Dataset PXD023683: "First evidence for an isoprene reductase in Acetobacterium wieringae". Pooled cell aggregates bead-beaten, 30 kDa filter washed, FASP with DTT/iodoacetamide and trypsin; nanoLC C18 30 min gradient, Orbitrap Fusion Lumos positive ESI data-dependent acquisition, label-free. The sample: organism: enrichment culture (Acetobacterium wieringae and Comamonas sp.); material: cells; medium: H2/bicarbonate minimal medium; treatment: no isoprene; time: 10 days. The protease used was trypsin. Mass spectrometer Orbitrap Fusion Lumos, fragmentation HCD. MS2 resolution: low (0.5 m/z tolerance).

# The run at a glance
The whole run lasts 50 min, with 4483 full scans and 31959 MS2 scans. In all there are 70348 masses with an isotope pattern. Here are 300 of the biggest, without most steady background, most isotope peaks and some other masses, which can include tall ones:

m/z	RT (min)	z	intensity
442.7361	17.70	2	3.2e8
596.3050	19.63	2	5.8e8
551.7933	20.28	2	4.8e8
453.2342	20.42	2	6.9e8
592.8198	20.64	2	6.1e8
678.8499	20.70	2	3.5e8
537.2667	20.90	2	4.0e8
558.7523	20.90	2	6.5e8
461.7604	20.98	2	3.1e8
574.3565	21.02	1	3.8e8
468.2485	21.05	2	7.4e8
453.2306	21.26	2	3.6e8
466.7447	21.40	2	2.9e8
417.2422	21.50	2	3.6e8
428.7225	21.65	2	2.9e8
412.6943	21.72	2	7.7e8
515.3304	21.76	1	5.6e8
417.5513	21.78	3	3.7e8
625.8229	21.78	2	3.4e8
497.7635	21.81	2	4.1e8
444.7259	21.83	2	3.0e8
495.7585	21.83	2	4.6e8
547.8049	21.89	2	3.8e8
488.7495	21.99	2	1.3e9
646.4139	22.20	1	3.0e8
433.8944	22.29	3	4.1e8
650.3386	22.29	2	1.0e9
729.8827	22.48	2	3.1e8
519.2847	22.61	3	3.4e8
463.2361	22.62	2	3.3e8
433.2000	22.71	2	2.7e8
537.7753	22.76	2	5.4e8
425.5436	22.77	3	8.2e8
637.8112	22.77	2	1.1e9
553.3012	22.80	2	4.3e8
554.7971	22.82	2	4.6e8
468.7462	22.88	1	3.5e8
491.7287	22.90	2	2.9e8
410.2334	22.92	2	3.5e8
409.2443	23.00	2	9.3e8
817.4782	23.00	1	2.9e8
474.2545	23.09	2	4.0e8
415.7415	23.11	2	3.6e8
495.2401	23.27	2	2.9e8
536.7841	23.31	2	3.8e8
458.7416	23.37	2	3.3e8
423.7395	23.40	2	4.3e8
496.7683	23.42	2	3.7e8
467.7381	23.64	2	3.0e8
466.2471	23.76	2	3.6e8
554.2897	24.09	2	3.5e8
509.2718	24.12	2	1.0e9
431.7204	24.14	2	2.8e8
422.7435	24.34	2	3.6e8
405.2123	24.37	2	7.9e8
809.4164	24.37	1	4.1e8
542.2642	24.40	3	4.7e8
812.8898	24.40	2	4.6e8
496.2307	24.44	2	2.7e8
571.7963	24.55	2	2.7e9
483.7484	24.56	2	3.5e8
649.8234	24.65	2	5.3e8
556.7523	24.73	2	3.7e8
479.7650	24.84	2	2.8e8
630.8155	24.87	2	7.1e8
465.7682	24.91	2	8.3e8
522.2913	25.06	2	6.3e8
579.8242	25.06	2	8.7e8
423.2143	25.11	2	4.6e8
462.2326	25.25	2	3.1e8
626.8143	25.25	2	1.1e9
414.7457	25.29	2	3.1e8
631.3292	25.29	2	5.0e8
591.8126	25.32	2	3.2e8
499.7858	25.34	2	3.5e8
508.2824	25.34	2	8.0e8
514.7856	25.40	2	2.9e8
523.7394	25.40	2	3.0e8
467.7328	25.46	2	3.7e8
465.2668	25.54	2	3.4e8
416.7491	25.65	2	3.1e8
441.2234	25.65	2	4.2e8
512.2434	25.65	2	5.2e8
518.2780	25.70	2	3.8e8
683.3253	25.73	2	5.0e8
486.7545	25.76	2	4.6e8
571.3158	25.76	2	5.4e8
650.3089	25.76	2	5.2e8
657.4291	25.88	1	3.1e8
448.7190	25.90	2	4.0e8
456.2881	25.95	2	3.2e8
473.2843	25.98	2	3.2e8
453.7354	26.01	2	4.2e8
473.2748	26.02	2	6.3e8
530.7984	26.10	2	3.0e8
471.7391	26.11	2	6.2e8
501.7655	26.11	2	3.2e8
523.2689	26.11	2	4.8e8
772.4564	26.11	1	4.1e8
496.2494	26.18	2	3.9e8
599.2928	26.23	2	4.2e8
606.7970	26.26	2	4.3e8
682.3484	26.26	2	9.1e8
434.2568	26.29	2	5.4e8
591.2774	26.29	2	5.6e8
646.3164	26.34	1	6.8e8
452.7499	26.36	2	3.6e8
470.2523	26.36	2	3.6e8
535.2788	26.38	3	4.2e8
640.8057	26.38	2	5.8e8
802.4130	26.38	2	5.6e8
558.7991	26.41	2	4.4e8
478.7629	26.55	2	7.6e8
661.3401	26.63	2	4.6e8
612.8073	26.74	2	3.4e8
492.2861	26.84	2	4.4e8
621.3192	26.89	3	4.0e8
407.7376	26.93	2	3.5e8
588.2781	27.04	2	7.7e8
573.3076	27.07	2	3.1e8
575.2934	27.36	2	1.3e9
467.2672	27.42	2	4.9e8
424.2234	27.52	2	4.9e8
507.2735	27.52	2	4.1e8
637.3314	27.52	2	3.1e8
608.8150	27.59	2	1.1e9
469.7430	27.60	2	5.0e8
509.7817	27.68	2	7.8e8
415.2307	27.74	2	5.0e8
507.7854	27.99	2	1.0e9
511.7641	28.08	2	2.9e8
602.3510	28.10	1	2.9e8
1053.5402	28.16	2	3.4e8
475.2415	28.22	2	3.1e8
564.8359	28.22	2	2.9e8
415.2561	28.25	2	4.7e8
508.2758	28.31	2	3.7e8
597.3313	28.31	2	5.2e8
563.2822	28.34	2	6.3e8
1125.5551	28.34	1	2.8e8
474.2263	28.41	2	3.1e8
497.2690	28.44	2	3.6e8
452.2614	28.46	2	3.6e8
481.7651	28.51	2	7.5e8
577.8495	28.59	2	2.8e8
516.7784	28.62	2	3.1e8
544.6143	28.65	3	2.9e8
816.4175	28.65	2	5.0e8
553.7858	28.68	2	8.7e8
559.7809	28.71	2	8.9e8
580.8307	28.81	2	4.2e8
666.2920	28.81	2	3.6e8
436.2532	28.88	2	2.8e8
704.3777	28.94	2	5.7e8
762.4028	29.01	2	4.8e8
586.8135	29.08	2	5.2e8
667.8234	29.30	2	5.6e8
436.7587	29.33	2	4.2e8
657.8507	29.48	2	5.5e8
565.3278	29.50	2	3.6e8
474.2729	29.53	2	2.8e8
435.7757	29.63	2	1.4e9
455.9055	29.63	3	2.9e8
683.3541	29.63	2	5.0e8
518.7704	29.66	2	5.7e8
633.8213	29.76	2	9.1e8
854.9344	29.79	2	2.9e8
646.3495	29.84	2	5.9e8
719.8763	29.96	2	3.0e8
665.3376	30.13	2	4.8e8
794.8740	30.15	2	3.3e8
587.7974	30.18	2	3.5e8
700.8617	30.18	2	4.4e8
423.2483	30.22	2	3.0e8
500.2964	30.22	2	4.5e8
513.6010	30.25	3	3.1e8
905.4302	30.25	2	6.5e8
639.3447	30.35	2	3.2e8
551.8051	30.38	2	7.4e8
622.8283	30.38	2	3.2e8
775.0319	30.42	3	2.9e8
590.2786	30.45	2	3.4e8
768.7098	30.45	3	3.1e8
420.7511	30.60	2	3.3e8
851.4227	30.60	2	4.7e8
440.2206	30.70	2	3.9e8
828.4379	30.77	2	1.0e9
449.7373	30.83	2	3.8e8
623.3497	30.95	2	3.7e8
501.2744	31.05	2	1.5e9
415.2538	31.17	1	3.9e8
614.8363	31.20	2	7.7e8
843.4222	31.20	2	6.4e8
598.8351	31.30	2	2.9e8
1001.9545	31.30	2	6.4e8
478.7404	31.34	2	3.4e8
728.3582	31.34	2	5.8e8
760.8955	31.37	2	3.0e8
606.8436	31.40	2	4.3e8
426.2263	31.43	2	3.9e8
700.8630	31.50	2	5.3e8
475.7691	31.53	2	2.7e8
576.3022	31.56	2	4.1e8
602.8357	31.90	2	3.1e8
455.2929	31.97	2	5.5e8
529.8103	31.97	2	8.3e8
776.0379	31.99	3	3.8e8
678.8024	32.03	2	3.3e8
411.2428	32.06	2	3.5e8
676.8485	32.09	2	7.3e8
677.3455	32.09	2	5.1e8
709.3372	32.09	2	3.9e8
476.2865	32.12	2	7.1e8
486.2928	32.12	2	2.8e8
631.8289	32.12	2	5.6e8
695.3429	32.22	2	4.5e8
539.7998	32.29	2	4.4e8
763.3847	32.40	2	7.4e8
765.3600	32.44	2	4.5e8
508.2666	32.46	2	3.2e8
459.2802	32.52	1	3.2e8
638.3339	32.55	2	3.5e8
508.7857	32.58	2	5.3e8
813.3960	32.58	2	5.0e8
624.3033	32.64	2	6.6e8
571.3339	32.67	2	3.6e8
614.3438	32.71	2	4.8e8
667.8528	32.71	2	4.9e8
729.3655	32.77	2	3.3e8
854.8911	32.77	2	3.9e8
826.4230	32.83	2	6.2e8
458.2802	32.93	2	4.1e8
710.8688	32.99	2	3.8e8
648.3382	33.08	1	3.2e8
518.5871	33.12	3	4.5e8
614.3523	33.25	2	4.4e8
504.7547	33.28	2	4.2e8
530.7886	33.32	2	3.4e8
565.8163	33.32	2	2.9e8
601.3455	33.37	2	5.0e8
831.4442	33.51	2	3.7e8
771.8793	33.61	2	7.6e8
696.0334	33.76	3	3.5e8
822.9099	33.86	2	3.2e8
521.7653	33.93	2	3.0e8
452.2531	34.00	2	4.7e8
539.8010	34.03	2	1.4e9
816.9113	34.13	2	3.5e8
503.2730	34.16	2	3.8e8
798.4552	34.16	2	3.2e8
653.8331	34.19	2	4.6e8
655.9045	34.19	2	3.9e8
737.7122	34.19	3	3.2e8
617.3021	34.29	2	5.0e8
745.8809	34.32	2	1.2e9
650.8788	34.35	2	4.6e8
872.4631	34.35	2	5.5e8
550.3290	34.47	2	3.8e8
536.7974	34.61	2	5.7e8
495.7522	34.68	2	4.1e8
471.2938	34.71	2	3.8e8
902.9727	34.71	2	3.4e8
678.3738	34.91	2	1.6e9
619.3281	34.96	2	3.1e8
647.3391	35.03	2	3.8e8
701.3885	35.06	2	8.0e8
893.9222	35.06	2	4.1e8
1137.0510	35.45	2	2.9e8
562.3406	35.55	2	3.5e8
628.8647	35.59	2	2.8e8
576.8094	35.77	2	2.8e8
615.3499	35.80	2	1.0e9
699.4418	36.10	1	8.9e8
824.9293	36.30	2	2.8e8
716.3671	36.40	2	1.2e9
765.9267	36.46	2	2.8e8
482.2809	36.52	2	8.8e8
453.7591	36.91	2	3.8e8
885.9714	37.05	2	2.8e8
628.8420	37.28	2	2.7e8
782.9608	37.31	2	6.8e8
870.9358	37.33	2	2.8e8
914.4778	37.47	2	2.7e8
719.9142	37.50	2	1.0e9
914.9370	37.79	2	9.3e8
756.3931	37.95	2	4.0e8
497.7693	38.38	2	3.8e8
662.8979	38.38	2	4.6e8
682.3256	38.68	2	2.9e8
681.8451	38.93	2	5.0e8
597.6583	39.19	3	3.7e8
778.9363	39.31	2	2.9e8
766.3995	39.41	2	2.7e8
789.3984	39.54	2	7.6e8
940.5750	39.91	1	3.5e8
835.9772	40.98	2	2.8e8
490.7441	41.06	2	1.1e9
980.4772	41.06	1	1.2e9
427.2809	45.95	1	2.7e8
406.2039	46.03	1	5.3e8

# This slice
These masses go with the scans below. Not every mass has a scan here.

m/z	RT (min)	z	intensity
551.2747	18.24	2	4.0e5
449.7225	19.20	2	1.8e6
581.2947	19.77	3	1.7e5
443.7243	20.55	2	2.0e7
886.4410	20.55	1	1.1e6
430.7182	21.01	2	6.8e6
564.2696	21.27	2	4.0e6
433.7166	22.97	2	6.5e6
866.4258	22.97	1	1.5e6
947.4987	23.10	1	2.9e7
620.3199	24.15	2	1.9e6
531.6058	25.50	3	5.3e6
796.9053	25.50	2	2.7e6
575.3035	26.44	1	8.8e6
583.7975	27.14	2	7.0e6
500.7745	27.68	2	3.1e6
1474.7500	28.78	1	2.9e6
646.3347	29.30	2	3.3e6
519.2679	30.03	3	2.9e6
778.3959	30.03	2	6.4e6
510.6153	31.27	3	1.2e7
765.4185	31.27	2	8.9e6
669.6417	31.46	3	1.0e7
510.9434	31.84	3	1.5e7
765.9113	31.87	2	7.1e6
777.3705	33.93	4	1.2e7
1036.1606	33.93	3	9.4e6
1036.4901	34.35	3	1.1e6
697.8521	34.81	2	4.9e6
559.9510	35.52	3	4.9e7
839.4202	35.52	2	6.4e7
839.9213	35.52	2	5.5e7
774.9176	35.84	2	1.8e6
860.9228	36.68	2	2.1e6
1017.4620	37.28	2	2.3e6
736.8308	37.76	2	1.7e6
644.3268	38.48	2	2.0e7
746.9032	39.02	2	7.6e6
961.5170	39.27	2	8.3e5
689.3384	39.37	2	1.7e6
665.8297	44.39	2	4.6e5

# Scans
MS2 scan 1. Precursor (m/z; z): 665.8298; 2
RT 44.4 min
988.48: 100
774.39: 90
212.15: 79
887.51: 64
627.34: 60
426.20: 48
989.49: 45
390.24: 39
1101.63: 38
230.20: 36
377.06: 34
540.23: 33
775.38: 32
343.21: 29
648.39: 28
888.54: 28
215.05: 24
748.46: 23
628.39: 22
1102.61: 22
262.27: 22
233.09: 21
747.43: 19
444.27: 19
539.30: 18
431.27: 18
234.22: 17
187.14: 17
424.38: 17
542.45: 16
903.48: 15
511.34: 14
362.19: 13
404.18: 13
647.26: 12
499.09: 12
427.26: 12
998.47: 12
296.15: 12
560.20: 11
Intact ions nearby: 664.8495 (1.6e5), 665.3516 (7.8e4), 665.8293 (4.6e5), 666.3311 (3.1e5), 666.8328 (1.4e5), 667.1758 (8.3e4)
Top hit: [+43.0058]-SVLTLFSYDDK (0.65)
Peak identities: 212.15 b2-H2O, 230.20 b2, 262.27 y2, 343.21 b3, 377.06 y3, 426.20 b4-H2O, 427.26 b4-H2O 13C, 444.27 b4, 539.30 b5-H2O, 540.23 y4, 542.45 y9-H2O^2, 627.34 y5, 628.39 y5 13C, 774.39 y6, 775.38 y6 13C, 887.51 y7, 888.54 y7 13C, 988.48 y8, 989.49 y8 13C, 1101.63 y9, 1102.61 y9 13C

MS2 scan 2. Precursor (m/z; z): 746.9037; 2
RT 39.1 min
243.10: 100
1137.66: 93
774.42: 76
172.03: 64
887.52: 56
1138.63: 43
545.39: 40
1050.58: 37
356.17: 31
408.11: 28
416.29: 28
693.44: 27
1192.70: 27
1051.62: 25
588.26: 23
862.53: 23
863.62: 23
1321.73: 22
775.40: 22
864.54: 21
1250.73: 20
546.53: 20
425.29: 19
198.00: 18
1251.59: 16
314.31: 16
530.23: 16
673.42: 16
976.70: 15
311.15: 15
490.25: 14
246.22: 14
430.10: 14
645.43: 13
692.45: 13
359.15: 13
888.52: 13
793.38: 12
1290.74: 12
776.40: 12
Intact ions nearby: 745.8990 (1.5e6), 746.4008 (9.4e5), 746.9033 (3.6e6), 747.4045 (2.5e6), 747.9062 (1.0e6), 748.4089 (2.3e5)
Top hit: [+43.0058]-QAISYITQEAVVK (0.90)
Peak identities: 172.03 b1, 243.10 b2, 246.22 y2, 356.17 b3, 416.29 y4, 425.29 b4-H2O, 545.39 y5, 588.26 b5-H2O, 673.42 y6, 774.42 y7, 775.40 y7 13C, 887.52 y8, 888.52 y8 13C, 1050.58 y9, 1051.62 y9 13C, 1137.66 y10, 1138.63 y10 13C, 1250.73 y11, 1251.59 y11 13C, 1321.73 y12

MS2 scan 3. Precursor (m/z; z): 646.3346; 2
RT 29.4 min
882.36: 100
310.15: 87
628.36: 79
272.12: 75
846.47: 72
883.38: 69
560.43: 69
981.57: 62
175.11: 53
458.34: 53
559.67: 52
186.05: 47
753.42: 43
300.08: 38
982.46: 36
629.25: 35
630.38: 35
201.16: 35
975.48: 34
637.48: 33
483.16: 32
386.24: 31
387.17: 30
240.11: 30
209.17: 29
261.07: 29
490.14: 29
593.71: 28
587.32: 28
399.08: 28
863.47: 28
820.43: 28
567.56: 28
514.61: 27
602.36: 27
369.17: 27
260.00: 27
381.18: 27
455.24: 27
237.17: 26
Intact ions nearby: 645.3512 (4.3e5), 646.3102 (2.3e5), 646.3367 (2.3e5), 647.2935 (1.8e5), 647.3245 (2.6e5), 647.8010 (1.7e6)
Top hit: no confident match

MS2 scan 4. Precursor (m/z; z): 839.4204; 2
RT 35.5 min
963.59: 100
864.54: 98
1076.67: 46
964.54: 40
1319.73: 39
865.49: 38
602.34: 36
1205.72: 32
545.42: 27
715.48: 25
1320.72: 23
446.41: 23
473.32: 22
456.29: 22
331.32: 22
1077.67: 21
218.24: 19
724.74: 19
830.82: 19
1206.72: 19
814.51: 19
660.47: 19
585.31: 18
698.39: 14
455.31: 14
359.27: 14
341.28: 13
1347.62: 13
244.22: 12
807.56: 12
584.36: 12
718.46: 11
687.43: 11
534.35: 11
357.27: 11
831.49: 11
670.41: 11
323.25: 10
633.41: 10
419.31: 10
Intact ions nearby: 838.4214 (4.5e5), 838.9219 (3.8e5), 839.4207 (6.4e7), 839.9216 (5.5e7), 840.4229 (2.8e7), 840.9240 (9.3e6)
Top hit: DDKNEIVGFDVDLAK (0.99)
Peak identities: 218.24 y2, 331.32 y3, 341.28 b3-H2O, 359.27 b3, 446.41 y4, 455.31 b4-H2O, 456.29 b4-NH3, 473.32 b4, 545.42 y5, 584.36 b5-H2O, 585.31 b5-NH3, 602.34 b5, 660.47 y6, 687.43 a6, 698.39 b6-NH3, 715.48 b6, 724.74 y13^2, 807.56 y7, 814.51 b7, 830.82 prec-H2O^2, 864.54 y8, 865.49 y8 13C, 963.59 y9, 964.54 y9 13C, 1076.67 y10, 1077.67 y10 13C, 1205.72 y11, 1206.72 y11 13C, 1319.73 y12, 1320.72 y12 13C, 1347.62 b12

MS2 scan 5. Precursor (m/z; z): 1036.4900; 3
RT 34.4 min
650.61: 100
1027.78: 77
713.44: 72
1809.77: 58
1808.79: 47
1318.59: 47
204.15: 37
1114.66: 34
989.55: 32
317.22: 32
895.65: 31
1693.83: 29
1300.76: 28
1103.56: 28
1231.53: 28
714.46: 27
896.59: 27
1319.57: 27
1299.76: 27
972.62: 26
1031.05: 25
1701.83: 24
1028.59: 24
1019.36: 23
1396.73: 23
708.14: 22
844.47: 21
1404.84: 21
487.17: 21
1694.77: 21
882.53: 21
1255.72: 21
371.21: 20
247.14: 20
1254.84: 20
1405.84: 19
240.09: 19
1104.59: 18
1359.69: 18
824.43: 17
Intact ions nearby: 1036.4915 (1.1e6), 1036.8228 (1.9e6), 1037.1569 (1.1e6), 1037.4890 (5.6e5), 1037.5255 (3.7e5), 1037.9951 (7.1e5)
Top hit: DAISESDRN[+0.9840]NQSPYDDPVMKEDIAVLGK (0.80); alternatively DAISESDRNN[+0.9840]QSPYDDPVMKEDIAVLGK (0.10); alternatively DAISESDRNNQ[+0.9840]SPYDDPVMKEDIAVLGK (0.05)
Localization is not certain.
Peak identities for the first candidate: 204.15 y2, 317.22 y3, 487.17 y9^2 or y5, 650.61 y12^2, 708.14 y13^2 or b13^2, 844.47 y8, 895.65 y16^2, 972.62 y9, 989.55 b9, 1103.56 y10 or b10, 1231.53 b11, 1254.84 b22^2, 1299.76 y12, 1318.59 b12, 1319.57 b12 13C, 1404.84 y25^2, 1693.83 b15, 1694.77 b15 13C, 1808.79 b16, 1809.77 b16 13C

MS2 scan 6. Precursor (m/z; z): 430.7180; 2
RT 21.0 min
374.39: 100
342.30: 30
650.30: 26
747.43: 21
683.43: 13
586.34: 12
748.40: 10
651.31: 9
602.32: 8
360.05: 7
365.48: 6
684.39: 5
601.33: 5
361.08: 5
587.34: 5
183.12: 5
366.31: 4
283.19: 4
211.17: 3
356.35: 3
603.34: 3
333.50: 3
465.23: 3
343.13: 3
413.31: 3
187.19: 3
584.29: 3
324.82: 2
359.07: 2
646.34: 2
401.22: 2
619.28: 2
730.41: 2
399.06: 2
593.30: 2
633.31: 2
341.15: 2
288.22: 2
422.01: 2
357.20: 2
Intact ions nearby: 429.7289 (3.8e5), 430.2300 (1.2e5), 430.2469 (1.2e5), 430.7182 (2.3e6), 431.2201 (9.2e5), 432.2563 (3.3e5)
Top hit: unidentified

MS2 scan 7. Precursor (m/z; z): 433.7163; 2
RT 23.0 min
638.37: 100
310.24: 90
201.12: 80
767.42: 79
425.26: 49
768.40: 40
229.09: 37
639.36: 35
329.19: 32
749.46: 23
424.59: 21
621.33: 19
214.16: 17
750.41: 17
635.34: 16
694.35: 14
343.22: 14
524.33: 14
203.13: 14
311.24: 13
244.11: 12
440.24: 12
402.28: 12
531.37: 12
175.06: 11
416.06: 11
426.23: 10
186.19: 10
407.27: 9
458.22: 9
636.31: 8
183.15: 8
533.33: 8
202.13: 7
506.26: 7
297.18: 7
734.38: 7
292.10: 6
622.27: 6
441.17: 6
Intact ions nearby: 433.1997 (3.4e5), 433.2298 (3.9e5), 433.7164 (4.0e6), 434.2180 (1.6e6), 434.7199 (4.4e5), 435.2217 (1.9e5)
Top hit: VENVDYK (0.95)
Peak identities: 201.12 a2, 229.09 b2, 292.10 y2-H2O, 310.24 y2, 343.22 b3, 407.27 y3-H2O, 424.59 prec-H2O^2, 506.26 y4-H2O, 524.33 y4, 621.33 y5-NH3, 622.27 y5-NH3 13C, 638.37 y5, 639.36 y5 13C, 767.42 y6, 768.40 y6 13C

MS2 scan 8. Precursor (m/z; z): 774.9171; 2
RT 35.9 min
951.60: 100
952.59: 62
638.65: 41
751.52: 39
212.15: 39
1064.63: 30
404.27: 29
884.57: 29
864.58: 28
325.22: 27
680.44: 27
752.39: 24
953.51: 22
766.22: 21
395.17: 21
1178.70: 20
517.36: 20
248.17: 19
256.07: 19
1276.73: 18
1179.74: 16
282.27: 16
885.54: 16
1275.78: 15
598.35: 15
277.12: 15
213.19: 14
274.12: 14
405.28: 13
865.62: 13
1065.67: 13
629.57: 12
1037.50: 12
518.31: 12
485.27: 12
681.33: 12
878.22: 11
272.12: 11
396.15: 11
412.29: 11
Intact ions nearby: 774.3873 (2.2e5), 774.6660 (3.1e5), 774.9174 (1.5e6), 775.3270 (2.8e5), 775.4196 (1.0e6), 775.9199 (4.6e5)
Top hit: ASDPNISLAYIGVTK (0.99)
Peak identities: 248.17 y2, 256.07 b3-H2O, 274.12 b3, 404.27 y4, 485.27 b5, 517.36 y5, 598.35 b6, 629.57 y12-H2O^2, 638.65 y12^2, 680.44 y6, 681.33 y6 13C, 751.52 y7, 752.39 y7 13C, 766.22 prec-H2O^2, 864.58 y8, 865.62 y8 13C, 951.60 y9, 952.59 y9 13C, 1064.63 y10, 1065.67 y10 13C, 1178.70 y11, 1179.74 y11 13C, 1275.78 y12

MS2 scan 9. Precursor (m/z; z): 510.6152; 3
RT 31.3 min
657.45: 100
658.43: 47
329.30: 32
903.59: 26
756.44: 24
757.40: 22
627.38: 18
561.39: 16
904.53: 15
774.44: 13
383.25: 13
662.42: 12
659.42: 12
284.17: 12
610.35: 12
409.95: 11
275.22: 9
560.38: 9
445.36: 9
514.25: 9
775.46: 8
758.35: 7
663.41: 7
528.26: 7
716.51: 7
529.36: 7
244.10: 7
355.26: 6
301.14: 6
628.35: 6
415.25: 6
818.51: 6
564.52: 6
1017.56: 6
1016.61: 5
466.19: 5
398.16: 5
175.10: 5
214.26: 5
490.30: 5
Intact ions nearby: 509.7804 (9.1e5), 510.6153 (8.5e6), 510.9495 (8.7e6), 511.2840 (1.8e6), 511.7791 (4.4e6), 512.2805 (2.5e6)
Top hit: VNGDQLFVPDAVKK (0.99)
Peak identities: 214.26 b2, 275.22 y2, 329.30 y6^2, 445.36 y4, 514.25 b5, 560.38 y5, 610.35 b6-NH3, 627.38 b6, 657.45 y6, 658.43 y6 13C, 756.44 y7 or b7-H2O, 774.44 b7, 775.46 b7 13C, 903.59 y8, 904.53 y8 13C, 1016.61 y9

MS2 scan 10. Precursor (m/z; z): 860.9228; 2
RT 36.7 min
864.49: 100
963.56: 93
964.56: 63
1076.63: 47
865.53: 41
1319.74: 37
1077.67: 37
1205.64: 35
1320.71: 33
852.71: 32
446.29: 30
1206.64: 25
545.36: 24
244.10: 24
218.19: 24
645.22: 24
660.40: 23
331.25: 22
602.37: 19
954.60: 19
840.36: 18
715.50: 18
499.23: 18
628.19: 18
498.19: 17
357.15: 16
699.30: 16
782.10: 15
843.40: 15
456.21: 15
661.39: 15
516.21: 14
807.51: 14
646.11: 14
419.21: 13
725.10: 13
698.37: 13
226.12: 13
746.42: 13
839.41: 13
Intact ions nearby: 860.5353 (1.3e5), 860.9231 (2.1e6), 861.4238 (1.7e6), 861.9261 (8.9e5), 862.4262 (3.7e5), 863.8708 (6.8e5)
Against scan 4, the neutral mass is about 43.00 Da heavier. Shared peaks include scan 4's y5, y6, y7, y8, y9, y10, y11 and y12. Moved by the same mass: scan 4's b4 to 516.21, b5 to 645.22.
Top hit: [+43.0058]-DDKNEIVGFDVDLAK (0.85)
Peak identities: 218.19 y2, 331.25 y3, 446.29 y4, 498.19 b4-H2O, 499.23 b4-NH3, 516.21 b4, 545.36 y5, 628.19 b5-NH3, 645.22 b5, 660.40 y6, 715.50 y13-H2O^2, 782.10 y14^2, 807.51 y7, 839.41 b7-H2O, 840.36 b7-NH3, 864.49 y8, 865.53 y8 13C, 963.56 y9, 964.56 y9 13C, 1076.63 y10, 1077.67 y10 13C, 1205.64 y11, 1206.64 y11 13C, 1319.74 y12, 1320.71 y12 13C

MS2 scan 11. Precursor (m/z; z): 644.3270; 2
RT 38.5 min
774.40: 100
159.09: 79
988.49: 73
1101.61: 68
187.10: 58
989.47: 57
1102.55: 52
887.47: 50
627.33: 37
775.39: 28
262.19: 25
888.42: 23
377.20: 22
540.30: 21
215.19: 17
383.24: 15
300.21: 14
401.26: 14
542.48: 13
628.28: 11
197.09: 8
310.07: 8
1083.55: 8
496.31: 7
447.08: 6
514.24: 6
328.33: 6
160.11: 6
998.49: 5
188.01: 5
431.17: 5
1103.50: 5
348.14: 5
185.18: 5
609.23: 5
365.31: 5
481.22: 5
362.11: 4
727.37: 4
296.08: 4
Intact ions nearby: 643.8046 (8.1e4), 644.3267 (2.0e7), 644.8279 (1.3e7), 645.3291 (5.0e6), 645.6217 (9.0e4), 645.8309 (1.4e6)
Top hit: SVLTLFSYDDK (0.99)
Peak identities: 159.09 a2, 187.10 b2, 262.19 y2, 300.21 b3, 377.20 y3, 383.24 b4-H2O, 401.26 b4, 496.31 b5-H2O, 514.24 b5, 540.30 y4, 542.48 y9-H2O^2, 609.23 y5-H2O, 627.33 y5, 628.28 y5 13C, 774.40 y6, 775.39 y6 13C, 887.47 y7, 888.42 y7 13C, 988.49 y8, 989.47 y8 13C, 998.49 a9, 1083.55 y9-H2O, 1101.61 y9, 1102.55 y9 13C

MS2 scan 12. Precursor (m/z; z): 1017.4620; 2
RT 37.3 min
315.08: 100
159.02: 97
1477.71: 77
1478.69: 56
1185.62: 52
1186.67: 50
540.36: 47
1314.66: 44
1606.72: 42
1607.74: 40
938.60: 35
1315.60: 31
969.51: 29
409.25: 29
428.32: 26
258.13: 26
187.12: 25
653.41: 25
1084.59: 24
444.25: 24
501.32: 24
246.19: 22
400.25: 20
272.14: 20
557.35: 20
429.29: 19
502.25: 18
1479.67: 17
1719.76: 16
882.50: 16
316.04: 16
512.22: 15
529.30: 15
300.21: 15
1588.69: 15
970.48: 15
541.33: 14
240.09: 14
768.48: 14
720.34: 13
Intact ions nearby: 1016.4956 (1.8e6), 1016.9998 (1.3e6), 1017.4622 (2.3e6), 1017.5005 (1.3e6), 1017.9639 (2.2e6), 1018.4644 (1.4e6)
Top hit: GAWLEYETDSNDIMYVK (0.99)
Peak identities: 159.02 W immonium, 246.19 y2, 315.08 b3, 400.25 a4, 409.25 y3, 428.32 b4, 529.30 a5, 540.36 y4, 541.33 y4 13C, 557.35 b5, 653.41 y5, 720.34 b6, 768.48 y6, 882.50 y7, 969.51 y8, 970.48 y8 13C, 1084.59 y9, 1185.62 y10, 1314.66 y11, 1315.60 y11 13C, 1477.71 y12, 1478.69 y12 13C, 1588.69 y13-H2O, 1606.72 y13, 1607.74 y13 13C, 1719.76 y14

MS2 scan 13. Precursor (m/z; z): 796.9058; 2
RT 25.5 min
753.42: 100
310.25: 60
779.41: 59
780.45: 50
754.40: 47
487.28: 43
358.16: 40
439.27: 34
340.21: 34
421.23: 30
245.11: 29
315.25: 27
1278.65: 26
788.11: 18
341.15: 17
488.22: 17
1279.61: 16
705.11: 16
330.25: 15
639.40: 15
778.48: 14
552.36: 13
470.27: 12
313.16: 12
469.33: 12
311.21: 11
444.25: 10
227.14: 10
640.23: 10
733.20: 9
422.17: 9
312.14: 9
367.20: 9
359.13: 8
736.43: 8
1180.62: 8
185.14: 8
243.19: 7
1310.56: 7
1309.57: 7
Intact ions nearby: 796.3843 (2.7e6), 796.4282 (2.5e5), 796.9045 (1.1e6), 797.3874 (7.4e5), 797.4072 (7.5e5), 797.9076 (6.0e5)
Top hit: LAVEGDLDHRGDPAK (0.98)
Peak identities: 185.14 b2, 315.25 y3, 439.27 y8-H2O^2, 469.33 y5-H2O, 470.27 b5, 487.28 y5, 488.22 y5 13C, 705.11 y13^2, 780.45 y7, 788.11 prec-H2O^2, 1180.62 y11, 1278.65 b12, 1279.61 b12 13C, 1309.57 y12

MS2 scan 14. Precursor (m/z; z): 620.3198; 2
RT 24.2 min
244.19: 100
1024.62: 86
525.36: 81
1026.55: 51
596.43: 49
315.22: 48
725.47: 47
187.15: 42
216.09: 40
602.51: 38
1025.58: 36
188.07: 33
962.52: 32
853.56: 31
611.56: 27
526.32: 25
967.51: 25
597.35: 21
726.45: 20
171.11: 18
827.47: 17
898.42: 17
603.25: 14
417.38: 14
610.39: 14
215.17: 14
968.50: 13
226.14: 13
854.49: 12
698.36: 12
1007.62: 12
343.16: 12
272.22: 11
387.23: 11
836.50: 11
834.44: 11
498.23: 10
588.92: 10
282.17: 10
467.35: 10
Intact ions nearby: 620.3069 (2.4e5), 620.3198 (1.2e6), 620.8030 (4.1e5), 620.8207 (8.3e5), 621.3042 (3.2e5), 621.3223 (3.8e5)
Top hit: NTGNQEAPIAPK (0.99)
Peak identities: 216.09 b2, 226.14 y2-H2O, 244.19 y2, 315.22 y3, 387.23 b4, 498.23 b5-NH3, 525.36 y5, 526.32 y5 13C, 596.43 y6, 597.35 y6 13C, 611.56 prec-H2O^2, 698.36 b7-NH3, 725.47 y7, 726.45 y7 13C, 836.50 y8-NH3, 853.56 y8, 854.49 y8 13C, 967.51 y9, 968.50 y9 13C, 1007.62 y10-NH3, 1024.62 y10, 1025.58 y10 13C

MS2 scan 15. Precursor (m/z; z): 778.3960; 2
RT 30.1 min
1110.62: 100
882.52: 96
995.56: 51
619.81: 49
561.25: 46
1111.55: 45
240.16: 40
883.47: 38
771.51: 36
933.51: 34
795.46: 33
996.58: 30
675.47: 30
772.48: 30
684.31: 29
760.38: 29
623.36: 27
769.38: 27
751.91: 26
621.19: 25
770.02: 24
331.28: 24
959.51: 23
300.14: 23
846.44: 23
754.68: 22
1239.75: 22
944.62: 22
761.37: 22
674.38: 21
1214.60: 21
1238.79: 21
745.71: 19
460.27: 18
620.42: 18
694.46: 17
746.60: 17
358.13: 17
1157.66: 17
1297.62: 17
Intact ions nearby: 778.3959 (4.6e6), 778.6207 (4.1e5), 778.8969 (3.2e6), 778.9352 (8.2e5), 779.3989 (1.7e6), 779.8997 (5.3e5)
Top hit: STEKDISTAYEALK (0.99)
Peak identities: 300.14 b3-H2O, 331.28 y3, 460.27 y4, 561.25 b5, 619.81 y11^2, 623.36 y5, 674.38 b6, 684.31 y12^2, 694.46 y6, 769.38 prec-H2O^2, 795.46 y7, 882.52 y8, 883.47 y8 13C, 933.51 b9, 995.56 y9, 996.58 y9 13C, 1110.62 y10, 1111.55 y10 13C, 1238.79 y11

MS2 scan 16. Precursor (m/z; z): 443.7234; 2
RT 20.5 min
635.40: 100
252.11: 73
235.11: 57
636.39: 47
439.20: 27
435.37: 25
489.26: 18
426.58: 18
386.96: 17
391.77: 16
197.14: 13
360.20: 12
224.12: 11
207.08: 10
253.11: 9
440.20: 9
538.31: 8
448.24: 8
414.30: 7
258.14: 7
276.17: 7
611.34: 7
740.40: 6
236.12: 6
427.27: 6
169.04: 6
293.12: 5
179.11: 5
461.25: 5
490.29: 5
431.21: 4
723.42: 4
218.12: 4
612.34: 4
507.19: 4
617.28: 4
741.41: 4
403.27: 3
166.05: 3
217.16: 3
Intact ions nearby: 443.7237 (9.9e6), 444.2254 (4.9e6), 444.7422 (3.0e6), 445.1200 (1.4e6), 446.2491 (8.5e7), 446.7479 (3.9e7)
Top hit: NHPVYEK (0.99)
Peak identities: 224.12 a2, 235.11 b2-NH3, 252.11 b2, 258.14 y2-H2O, 276.17 y2, 386.96 y6^2, 431.21 b4-NH3, 439.20 y3, 440.20 y3 13C, 448.24 b4, 538.31 y4, 611.34 b5, 617.28 y5-H2O, 635.40 y5, 636.39 y5 13C, 723.42 b6-NH3, 740.40 b6, 741.41 b6 13C

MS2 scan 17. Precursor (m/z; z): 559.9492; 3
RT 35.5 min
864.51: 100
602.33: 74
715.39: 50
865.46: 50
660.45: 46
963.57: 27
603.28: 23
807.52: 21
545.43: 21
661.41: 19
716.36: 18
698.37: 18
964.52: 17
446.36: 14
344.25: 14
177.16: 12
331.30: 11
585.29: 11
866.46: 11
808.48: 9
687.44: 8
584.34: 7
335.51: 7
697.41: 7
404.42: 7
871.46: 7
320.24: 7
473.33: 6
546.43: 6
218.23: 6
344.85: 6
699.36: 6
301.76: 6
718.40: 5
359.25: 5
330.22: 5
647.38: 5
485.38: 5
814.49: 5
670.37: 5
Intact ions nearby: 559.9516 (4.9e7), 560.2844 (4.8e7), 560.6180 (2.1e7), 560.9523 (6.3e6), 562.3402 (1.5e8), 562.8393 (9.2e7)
The same neutral mass as scan 4, in a different charge state and at about the same time. Recurring here: that scan's y2, y3, y4, y5, y6, y7, y8 and y9.
Top hit: DDKNEIVGFDVDLAK (0.99)
Peak identities: 218.23 y2, 301.76 b5^2, 331.30 y3, 359.25 b3, 404.42 y7^2, 446.36 y4, 545.43 y5, 546.43 y5 13C, 584.34 b5-H2O, 585.29 b5-NH3, 602.33 b5, 603.28 b5 13C, 660.45 y6, 661.41 y6 13C, 687.44 a6, 697.41 b6-H2O, 698.37 b6-NH3, 699.36 b6-NH3 13C, 715.39 b6, 716.36 b6 13C, 807.52 y7, 808.48 y7 13C, 814.49 b7, 864.51 y8, 865.46 y8 13C, 871.46 b8, 963.57 y9, 964.52 y9 13C

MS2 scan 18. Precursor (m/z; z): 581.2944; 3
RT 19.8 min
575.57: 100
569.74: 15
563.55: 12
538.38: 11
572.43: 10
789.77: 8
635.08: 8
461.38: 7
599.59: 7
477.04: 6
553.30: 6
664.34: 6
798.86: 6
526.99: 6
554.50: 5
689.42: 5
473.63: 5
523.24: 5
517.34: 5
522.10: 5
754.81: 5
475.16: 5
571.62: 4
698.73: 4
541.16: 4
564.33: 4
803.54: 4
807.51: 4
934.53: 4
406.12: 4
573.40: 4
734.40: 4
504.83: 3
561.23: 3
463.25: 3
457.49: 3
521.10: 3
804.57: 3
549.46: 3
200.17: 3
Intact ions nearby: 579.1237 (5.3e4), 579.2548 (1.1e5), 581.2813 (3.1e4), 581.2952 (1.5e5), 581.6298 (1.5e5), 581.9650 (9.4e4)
Top hit: ESEKAHQESLKQAEK (0.99)
Peak identities: 475.16 y4, 538.38 y14^3, 575.57 prec-H2O^3, 599.59 y10^2, 664.34 b6-H2O, 789.77 b14-H2O^2 or b14-NH3^2, 803.54 y7

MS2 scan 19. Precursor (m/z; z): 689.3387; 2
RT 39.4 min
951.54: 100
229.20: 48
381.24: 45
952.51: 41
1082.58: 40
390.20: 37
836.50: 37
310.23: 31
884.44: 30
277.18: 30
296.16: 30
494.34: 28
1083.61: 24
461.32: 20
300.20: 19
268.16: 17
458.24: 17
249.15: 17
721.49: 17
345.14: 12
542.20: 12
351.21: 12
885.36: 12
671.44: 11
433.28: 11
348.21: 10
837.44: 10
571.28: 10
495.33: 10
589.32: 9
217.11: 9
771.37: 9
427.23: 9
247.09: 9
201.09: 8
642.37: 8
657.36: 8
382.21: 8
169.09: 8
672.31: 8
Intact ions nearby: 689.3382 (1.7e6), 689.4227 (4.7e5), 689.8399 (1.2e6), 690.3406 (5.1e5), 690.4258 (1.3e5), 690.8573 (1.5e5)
Top hit: [-17.0265]-QAIMDDNLLAYK (0.99)
Peak identities: 268.16 a3, 296.16 b3, 310.23 y2, 381.24 y3, 382.21 y3 13C, 427.23 b4, 494.34 y4, 495.33 y4 13C, 542.20 b5, 589.32 y5-H2O or y10-H2O^2, 657.36 b6, 721.49 y6, 771.37 b7, 836.50 y7, 837.44 y7 13C, 884.44 b8, 885.36 b8 13C, 951.54 y8, 952.51 y8 13C, 1082.58 y9, 1083.61 y9 13C

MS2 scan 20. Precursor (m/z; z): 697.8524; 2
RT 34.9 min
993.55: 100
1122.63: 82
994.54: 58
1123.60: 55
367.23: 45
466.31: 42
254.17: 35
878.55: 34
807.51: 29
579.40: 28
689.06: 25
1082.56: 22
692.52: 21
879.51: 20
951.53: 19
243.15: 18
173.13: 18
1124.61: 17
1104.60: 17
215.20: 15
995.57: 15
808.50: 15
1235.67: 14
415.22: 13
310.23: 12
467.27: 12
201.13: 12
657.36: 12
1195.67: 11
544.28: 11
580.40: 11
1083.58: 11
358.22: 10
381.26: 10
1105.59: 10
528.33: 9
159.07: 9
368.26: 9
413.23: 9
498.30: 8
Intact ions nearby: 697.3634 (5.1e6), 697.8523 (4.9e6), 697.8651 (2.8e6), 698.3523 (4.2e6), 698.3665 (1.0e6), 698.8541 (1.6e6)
Relative to scan 19, this peptide measures about 17.03 Da heavier. Shared peaks include that scan's y2, y3, y8 and y9.
Top hit: QAIMDDNLLAYK (0.90)
Peak identities: 310.23 y2, 381.26 y3, 657.36 b6-NH3, 689.06 prec-H2O^2, 951.53 y8, 1082.56 y9, 1083.58 y9 13C, 1195.67 y10

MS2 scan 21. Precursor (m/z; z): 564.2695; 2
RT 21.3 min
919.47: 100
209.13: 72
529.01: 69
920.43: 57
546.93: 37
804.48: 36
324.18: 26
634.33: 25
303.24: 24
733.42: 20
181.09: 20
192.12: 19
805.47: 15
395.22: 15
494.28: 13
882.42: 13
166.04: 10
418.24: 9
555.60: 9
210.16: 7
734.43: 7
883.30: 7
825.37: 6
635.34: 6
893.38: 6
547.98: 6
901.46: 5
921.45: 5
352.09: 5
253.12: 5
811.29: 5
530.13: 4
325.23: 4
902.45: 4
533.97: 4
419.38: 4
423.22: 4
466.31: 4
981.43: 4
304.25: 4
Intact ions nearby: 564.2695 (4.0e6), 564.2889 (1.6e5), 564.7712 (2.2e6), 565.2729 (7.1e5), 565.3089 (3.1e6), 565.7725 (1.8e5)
Top hit: AHDAVSEDGVK (0.99)
Peak identities: 181.09 a2, 192.12 b2-NH3, 209.13 b2, 303.24 y3, 324.18 b3, 395.22 b4, 418.24 y4, 466.31 a5, 494.28 b5, 529.01 y10^2, 555.60 prec-H2O^2, 634.33 y6, 635.34 y6 13C, 733.42 y7, 734.43 y7 13C, 804.48 y8, 805.47 y8 13C, 825.37 b8, 882.42 b9, 883.30 b9 13C, 901.46 y9-H2O, 919.47 y9, 920.43 y9 13C, 981.43 b10

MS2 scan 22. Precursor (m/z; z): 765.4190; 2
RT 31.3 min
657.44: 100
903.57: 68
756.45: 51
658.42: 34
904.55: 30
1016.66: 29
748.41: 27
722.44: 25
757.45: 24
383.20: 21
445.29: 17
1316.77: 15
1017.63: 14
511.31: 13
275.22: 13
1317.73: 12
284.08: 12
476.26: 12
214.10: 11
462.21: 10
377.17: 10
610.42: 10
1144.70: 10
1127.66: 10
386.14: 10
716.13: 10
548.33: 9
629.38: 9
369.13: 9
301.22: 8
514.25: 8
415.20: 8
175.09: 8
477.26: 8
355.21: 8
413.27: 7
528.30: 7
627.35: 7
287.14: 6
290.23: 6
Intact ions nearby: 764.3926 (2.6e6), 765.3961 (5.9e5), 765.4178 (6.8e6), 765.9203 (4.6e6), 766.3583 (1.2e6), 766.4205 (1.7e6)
Same neutral mass as scan 9, in a different charge state and at about the same time. Shared peaks include scan 9's b2, b5, b6, y2, y4, y6, y8 and y9.
Top hit: VNGDQLFVPDAVKK (0.99)
Peak identities: 214.10 b2, 275.22 y2, 369.13 b4-NH3, 386.14 b4, 445.29 y4, 514.25 b5, 610.42 b6-NH3, 627.35 b6, 657.44 y6, 658.42 y6 13C, 716.13 y13^2, 903.57 y8, 904.55 y8 13C, 1016.66 y9, 1017.63 y9 13C, 1127.66 y10-NH3, 1144.70 y10, 1316.77 y12, 1317.73 y12 13C

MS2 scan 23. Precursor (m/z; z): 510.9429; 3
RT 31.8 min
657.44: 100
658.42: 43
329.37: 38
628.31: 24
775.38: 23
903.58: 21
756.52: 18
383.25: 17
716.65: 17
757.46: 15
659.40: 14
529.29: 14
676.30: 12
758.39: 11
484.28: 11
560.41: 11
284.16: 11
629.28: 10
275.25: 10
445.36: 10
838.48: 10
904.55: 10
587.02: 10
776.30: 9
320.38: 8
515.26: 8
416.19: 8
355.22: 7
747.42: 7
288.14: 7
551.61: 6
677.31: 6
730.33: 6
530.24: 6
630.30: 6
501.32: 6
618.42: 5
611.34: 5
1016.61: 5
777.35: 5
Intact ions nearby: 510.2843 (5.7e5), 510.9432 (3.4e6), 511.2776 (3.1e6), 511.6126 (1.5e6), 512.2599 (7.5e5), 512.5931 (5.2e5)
Against scan 9, this peptide measures about 0.98 Da heavier. Recurring here: that scan's y2, y4, y5, y6, y6^2, y8 and y9.
Top hit: VN[+0.9840]GDQLFVPDAVKK (0.95)
Peak identities: 275.25 y2, 329.37 y6^2, 445.36 y4, 515.26 b5, 560.41 y5, 611.34 b6-NH3, 628.31 b6, 629.28 b6 13C, 657.44 y6, 658.42 y6 13C, 716.65 y13^2, 756.52 y7, 775.38 b7, 776.30 b7 13C, 903.58 y8, 904.55 y8 13C, 1016.61 y9

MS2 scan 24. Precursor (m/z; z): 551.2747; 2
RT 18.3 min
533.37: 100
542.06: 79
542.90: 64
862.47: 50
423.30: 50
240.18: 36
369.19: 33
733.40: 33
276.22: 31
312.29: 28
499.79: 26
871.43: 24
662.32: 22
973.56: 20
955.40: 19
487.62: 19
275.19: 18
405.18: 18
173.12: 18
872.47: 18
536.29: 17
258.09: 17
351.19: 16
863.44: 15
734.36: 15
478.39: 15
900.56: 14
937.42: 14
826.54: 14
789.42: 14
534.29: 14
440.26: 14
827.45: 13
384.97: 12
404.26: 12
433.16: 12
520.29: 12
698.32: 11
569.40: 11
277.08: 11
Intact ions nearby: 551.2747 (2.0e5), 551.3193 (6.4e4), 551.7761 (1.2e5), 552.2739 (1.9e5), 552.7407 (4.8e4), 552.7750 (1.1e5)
Top hit: [-17.0265]-QKEAEEKEK (0.99)
Peak identities: 240.18 b2, 258.09 y2-H2O or y4-H2O^2, 276.22 y2, 351.19 b3-H2O, 369.19 b3, 404.26 y3, 440.26 b4, 478.39 b8^2, 533.37 y4, 534.29 y4 13C, 542.06 prec-H2O^2, 569.40 b5, 662.32 y5, 698.32 b6, 733.40 y6, 734.36 y6 13C, 826.54 b7, 862.47 y7, 863.44 y7 13C, 937.42 b8-H2O, 955.40 b8, 973.56 y8-NH3

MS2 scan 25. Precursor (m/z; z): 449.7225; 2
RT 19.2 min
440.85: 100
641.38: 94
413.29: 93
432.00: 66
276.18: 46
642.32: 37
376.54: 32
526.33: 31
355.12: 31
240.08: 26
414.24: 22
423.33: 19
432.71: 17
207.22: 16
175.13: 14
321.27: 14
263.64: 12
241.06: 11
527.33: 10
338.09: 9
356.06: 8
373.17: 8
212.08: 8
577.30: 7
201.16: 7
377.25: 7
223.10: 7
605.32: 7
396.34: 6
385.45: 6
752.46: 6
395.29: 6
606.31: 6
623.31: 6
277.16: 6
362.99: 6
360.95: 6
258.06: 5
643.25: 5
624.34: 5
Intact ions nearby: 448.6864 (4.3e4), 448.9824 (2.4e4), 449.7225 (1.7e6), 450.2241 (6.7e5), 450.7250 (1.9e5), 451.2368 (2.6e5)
Top hit: EQDIHTR (0.99)
Peak identities: 175.13 y1, 240.08 b2-H2O, 258.06 b2, 263.64 y4^2, 276.18 y2, 321.27 y5^2, 355.12 b3-H2O, 373.17 b3, 385.45 y6^2, 395.29 y3-H2O, 413.29 y3, 414.24 y3 13C, 440.85 prec-H2O^2, 526.33 y4, 527.33 y4 13C, 605.32 b5-H2O, 641.38 y5, 642.32 y5 13C, 752.46 y6-NH3

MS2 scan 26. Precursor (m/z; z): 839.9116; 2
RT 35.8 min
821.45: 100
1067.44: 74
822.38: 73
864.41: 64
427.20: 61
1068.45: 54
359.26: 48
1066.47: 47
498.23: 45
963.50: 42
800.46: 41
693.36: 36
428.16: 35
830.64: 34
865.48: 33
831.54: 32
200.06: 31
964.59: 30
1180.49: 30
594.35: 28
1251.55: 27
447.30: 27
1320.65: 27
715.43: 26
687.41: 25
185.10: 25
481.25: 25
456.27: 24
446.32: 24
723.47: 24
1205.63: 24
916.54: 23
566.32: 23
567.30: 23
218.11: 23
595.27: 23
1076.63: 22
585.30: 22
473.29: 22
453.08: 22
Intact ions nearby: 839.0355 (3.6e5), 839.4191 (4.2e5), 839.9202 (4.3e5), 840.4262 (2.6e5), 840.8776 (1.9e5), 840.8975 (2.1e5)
Relative to scan 4, the neutral mass is about 0.98 Da heavier. Shared peaks include that scan's b3, y2, y4, y8, y9, y10 and y11.
Top hit: DDKN[+0.9840]EIVGFDVDLAK (0.85)
Peak identities: 200.06 y2-H2O, 218.11 y2, 359.26 b3, 446.32 y4, 456.27 b4-H2O, 473.29 y9-H2O^2, 585.30 b5-H2O, 594.35 y11-H2O^2, 830.64 prec-H2O^2, 864.41 y8, 865.48 y8 13C, 963.50 y9, 964.59 y9 13C, 1076.63 y10, 1205.63 y11, 1320.65 y12

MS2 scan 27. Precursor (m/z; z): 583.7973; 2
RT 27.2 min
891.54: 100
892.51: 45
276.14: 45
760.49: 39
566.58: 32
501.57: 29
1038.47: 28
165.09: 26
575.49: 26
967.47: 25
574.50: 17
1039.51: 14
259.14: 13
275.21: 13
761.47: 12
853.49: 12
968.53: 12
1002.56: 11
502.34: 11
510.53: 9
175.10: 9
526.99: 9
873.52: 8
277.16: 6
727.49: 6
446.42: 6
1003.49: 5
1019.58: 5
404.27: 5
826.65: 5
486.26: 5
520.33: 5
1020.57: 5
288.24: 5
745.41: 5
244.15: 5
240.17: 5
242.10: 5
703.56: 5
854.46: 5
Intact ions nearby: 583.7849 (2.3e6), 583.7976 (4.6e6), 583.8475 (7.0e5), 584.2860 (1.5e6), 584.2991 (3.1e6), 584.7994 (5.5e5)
Top hit: FQMGEGLEKK (0.99)
Peak identities: 259.14 b2-NH3, 275.21 y2, 276.14 b2, 404.27 y3, 510.53 y9^2, 574.50 y5, 703.56 y6, 745.41 b7-H2O, 760.49 y7, 761.47 y7 13C, 873.52 y8-H2O, 891.54 y8, 1002.56 b9-H2O or y9-NH3, 1019.58 y9

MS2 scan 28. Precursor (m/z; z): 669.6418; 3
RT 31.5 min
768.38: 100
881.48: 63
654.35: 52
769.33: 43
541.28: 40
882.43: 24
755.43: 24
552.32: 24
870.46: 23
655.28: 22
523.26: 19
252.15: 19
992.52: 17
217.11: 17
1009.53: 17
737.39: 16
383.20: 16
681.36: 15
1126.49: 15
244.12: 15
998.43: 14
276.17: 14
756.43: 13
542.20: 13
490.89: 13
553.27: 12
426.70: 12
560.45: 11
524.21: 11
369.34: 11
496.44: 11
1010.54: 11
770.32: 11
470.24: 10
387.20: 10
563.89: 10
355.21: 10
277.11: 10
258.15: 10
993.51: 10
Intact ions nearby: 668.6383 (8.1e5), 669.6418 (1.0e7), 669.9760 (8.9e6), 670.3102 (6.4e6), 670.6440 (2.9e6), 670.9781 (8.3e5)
Top hit: NHMSALTDQQISEFEEK (0.99)
Peak identities: 252.15 b2, 258.15 y2-H2O, 276.17 y2, 355.21 a3, 383.20 b3, 387.20 y3-H2O, 426.70 b8-H2O^2, 470.24 b4, 490.89 b9-H2O^2, 496.44 y8-H2O^2, 523.26 b5-H2O, 541.28 b5, 542.20 b5 13C, 552.32 y4, 560.45 y9-H2O^2, 563.89 b10^2, 654.35 b6, 655.28 b6 13C, 681.36 y5, 737.39 b7-H2O, 755.43 b7, 756.43 b7 13C, 768.38 y6, 769.33 y6 13C, 870.46 b8, 881.48 y7, 882.43 y7 13C, 992.52 y8-NH3, 993.51 y8-NH3 13C, 998.43 b9, 1009.53 y8, 1010.54 y8 13C, 1126.49 b10

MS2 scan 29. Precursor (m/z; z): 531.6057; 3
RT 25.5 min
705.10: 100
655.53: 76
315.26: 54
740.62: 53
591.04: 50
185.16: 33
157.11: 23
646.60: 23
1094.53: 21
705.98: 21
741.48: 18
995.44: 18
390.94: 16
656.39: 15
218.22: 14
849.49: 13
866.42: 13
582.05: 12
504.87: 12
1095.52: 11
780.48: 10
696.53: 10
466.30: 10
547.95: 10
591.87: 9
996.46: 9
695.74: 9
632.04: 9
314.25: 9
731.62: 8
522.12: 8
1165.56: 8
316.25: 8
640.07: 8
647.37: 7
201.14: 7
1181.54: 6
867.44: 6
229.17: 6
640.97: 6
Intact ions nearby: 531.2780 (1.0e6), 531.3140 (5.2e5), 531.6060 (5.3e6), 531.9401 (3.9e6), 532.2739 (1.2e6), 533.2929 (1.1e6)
The same neutral mass as scan 13, in a different charge state and at about the same time. Recurring here: that scan's b2, y3, y7 and y13^2.
Top hit: LAVEGDLDHRGDPAK (0.99)
Peak identities: 157.11 a2, 185.16 b2, 201.14 y2-NH3, 218.22 y2, 315.26 y3, 390.94 y7^2, 504.87 y9^2, 582.05 y11-H2O^2 or b11^2, 591.04 y11^2, 640.07 b12^2, 646.60 y12-H2O^2, 655.53 y12^2, 705.10 y13^2, 731.62 y14-H2O^2, 740.62 y14^2, 780.48 y7

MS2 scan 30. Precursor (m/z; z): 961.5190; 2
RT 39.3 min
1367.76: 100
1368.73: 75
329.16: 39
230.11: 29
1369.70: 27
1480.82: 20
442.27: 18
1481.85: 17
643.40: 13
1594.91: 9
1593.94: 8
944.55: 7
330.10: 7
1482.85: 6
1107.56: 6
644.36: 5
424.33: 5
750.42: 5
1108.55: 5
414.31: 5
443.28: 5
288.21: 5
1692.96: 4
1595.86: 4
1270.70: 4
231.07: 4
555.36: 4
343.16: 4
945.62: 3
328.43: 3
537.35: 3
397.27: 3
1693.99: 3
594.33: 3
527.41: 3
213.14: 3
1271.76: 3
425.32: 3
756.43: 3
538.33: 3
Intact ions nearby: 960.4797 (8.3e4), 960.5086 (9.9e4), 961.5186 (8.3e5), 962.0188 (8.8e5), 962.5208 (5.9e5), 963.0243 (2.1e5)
Top hit: TQVILPYYSTIPEELR (0.99)
Peak identities: 213.14 b2-NH3, 230.11 b2, 288.21 y2, 329.16 b3, 414.31 a4, 424.33 b4-H2O, 442.27 b4, 443.28 b4 13C, 527.41 a5, 537.35 b5-H2O, 555.36 b5, 643.40 y5, 644.36 y5 13C, 756.43 y6, 944.55 y8, 945.62 y8 13C, 1107.56 y9, 1108.55 y9 13C, 1270.70 y10, 1271.76 y10 13C, 1367.76 y11, 1368.73 y11 13C, 1480.82 y12, 1481.85 y12 13C, 1593.94 y13, 1594.91 y13 13C, 1692.96 y14, 1693.99 y14 13C

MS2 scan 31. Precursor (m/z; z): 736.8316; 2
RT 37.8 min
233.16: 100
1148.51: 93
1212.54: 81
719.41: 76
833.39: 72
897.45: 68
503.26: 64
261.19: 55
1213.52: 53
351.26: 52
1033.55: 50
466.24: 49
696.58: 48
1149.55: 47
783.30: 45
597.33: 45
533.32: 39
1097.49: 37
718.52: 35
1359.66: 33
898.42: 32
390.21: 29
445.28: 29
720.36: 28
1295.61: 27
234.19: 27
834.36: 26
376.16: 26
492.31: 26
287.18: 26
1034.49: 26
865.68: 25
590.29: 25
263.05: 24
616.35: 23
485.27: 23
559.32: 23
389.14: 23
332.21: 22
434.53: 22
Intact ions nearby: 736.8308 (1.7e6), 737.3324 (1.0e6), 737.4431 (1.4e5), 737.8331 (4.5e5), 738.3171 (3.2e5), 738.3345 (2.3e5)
Top hit: IFDSLNWMDGM[+15.9949]K (0.95)
Peak identities: 233.16 a2, 261.19 b2, 351.26 y3, 376.16 b3, 445.28 b4-H2O, 466.24 y4, 559.32 b5-NH3, 597.33 y5, 783.30 y6, 897.45 y7, 898.42 y7 13C, 1097.49 y9, 1212.54 y10, 1213.52 y10 13C, 1359.66 y11

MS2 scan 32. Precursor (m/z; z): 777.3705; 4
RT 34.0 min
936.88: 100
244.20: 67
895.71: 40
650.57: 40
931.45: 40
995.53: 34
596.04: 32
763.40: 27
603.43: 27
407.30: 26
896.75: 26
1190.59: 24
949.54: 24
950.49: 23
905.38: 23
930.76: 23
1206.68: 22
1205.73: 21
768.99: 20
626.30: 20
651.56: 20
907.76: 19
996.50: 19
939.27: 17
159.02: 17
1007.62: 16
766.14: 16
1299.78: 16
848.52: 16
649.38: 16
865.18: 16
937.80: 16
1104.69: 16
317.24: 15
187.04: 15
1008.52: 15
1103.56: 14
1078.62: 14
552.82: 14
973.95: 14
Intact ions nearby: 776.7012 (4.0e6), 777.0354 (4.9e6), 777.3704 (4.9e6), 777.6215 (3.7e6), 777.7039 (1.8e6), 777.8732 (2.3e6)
Top hit: DAISESDRNNQSPYDDPVMKEDIAVLGK (0.90)
Peak identities: 159.02 a2 or y3^2, 187.04 b2, 244.20 y5^2, 317.24 y3, 603.43 b6, 650.57 y12^2, 895.71 y16^2, 907.76 y24^3, 936.88 y25^3, 939.27 y17^2, 1103.56 y10, 1299.78 y12

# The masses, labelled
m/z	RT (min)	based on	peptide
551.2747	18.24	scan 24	[-17.0265]-QKEAEEKEK
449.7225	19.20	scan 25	EQDIHTR
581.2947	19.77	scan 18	ESEKAHQESLKQAEK
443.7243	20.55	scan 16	NHPVYEK
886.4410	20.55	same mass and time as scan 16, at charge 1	NHPVYEK
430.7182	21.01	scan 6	unassigned
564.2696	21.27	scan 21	AHDAVSEDGVK
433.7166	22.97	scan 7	VENVDYK
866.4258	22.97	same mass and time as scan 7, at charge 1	VENVDYK
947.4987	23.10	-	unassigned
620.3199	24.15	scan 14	NTGNQEAPIAPK
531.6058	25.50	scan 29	LAVEGDLDHRGDPAK
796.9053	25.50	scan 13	LAVEGDLDHRGDPAK
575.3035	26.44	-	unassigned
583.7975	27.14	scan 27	FQMGEGLEKK
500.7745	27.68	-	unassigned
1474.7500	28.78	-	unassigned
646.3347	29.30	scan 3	unassigned
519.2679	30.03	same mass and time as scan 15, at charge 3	STEKDISTAYEALK
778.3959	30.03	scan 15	STEKDISTAYEALK
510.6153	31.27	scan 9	VNGDQLFVPDAVKK
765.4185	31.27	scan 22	VNGDQLFVPDAVKK
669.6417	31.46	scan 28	NHMSALTDQQISEFEEK
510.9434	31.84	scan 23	VN[+0.9840]GDQLFVPDAVKK
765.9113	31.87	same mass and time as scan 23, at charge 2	VN[+0.9840]GDQLFVPDAVKK
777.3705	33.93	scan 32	DAISESDRNNQSPYDDPVMKEDIAVLGK
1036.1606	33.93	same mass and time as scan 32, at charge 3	DAISESDRNNQSPYDDPVMKEDIAVLGK
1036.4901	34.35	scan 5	DAISESDRN[+0.9840]NQSPYDDPVMKEDIAVLGK (site uncertain)
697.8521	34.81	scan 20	QAIMDDNLLAYK
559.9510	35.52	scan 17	DDKNEIVGFDVDLAK
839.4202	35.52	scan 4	DDKNEIVGFDVDLAK
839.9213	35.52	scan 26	DDKN[+0.9840]EIVGFDVDLAK
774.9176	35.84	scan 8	ASDPNISLAYIGVTK
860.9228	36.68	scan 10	[+43.0058]-DDKNEIVGFDVDLAK
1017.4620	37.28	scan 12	GAWLEYETDSNDIMYVK
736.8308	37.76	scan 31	IFDSLNWMDGM[+15.9949]K
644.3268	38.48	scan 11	SVLTLFSYDDK
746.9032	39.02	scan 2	[+43.0058]-QAISYITQEAVVK
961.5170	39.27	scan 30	TQVILPYYSTIPEELR
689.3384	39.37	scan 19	[-17.0265]-QAIMDDNLLAYK
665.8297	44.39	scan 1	[+43.0058]-SVLTLFSYDDK (uncertain)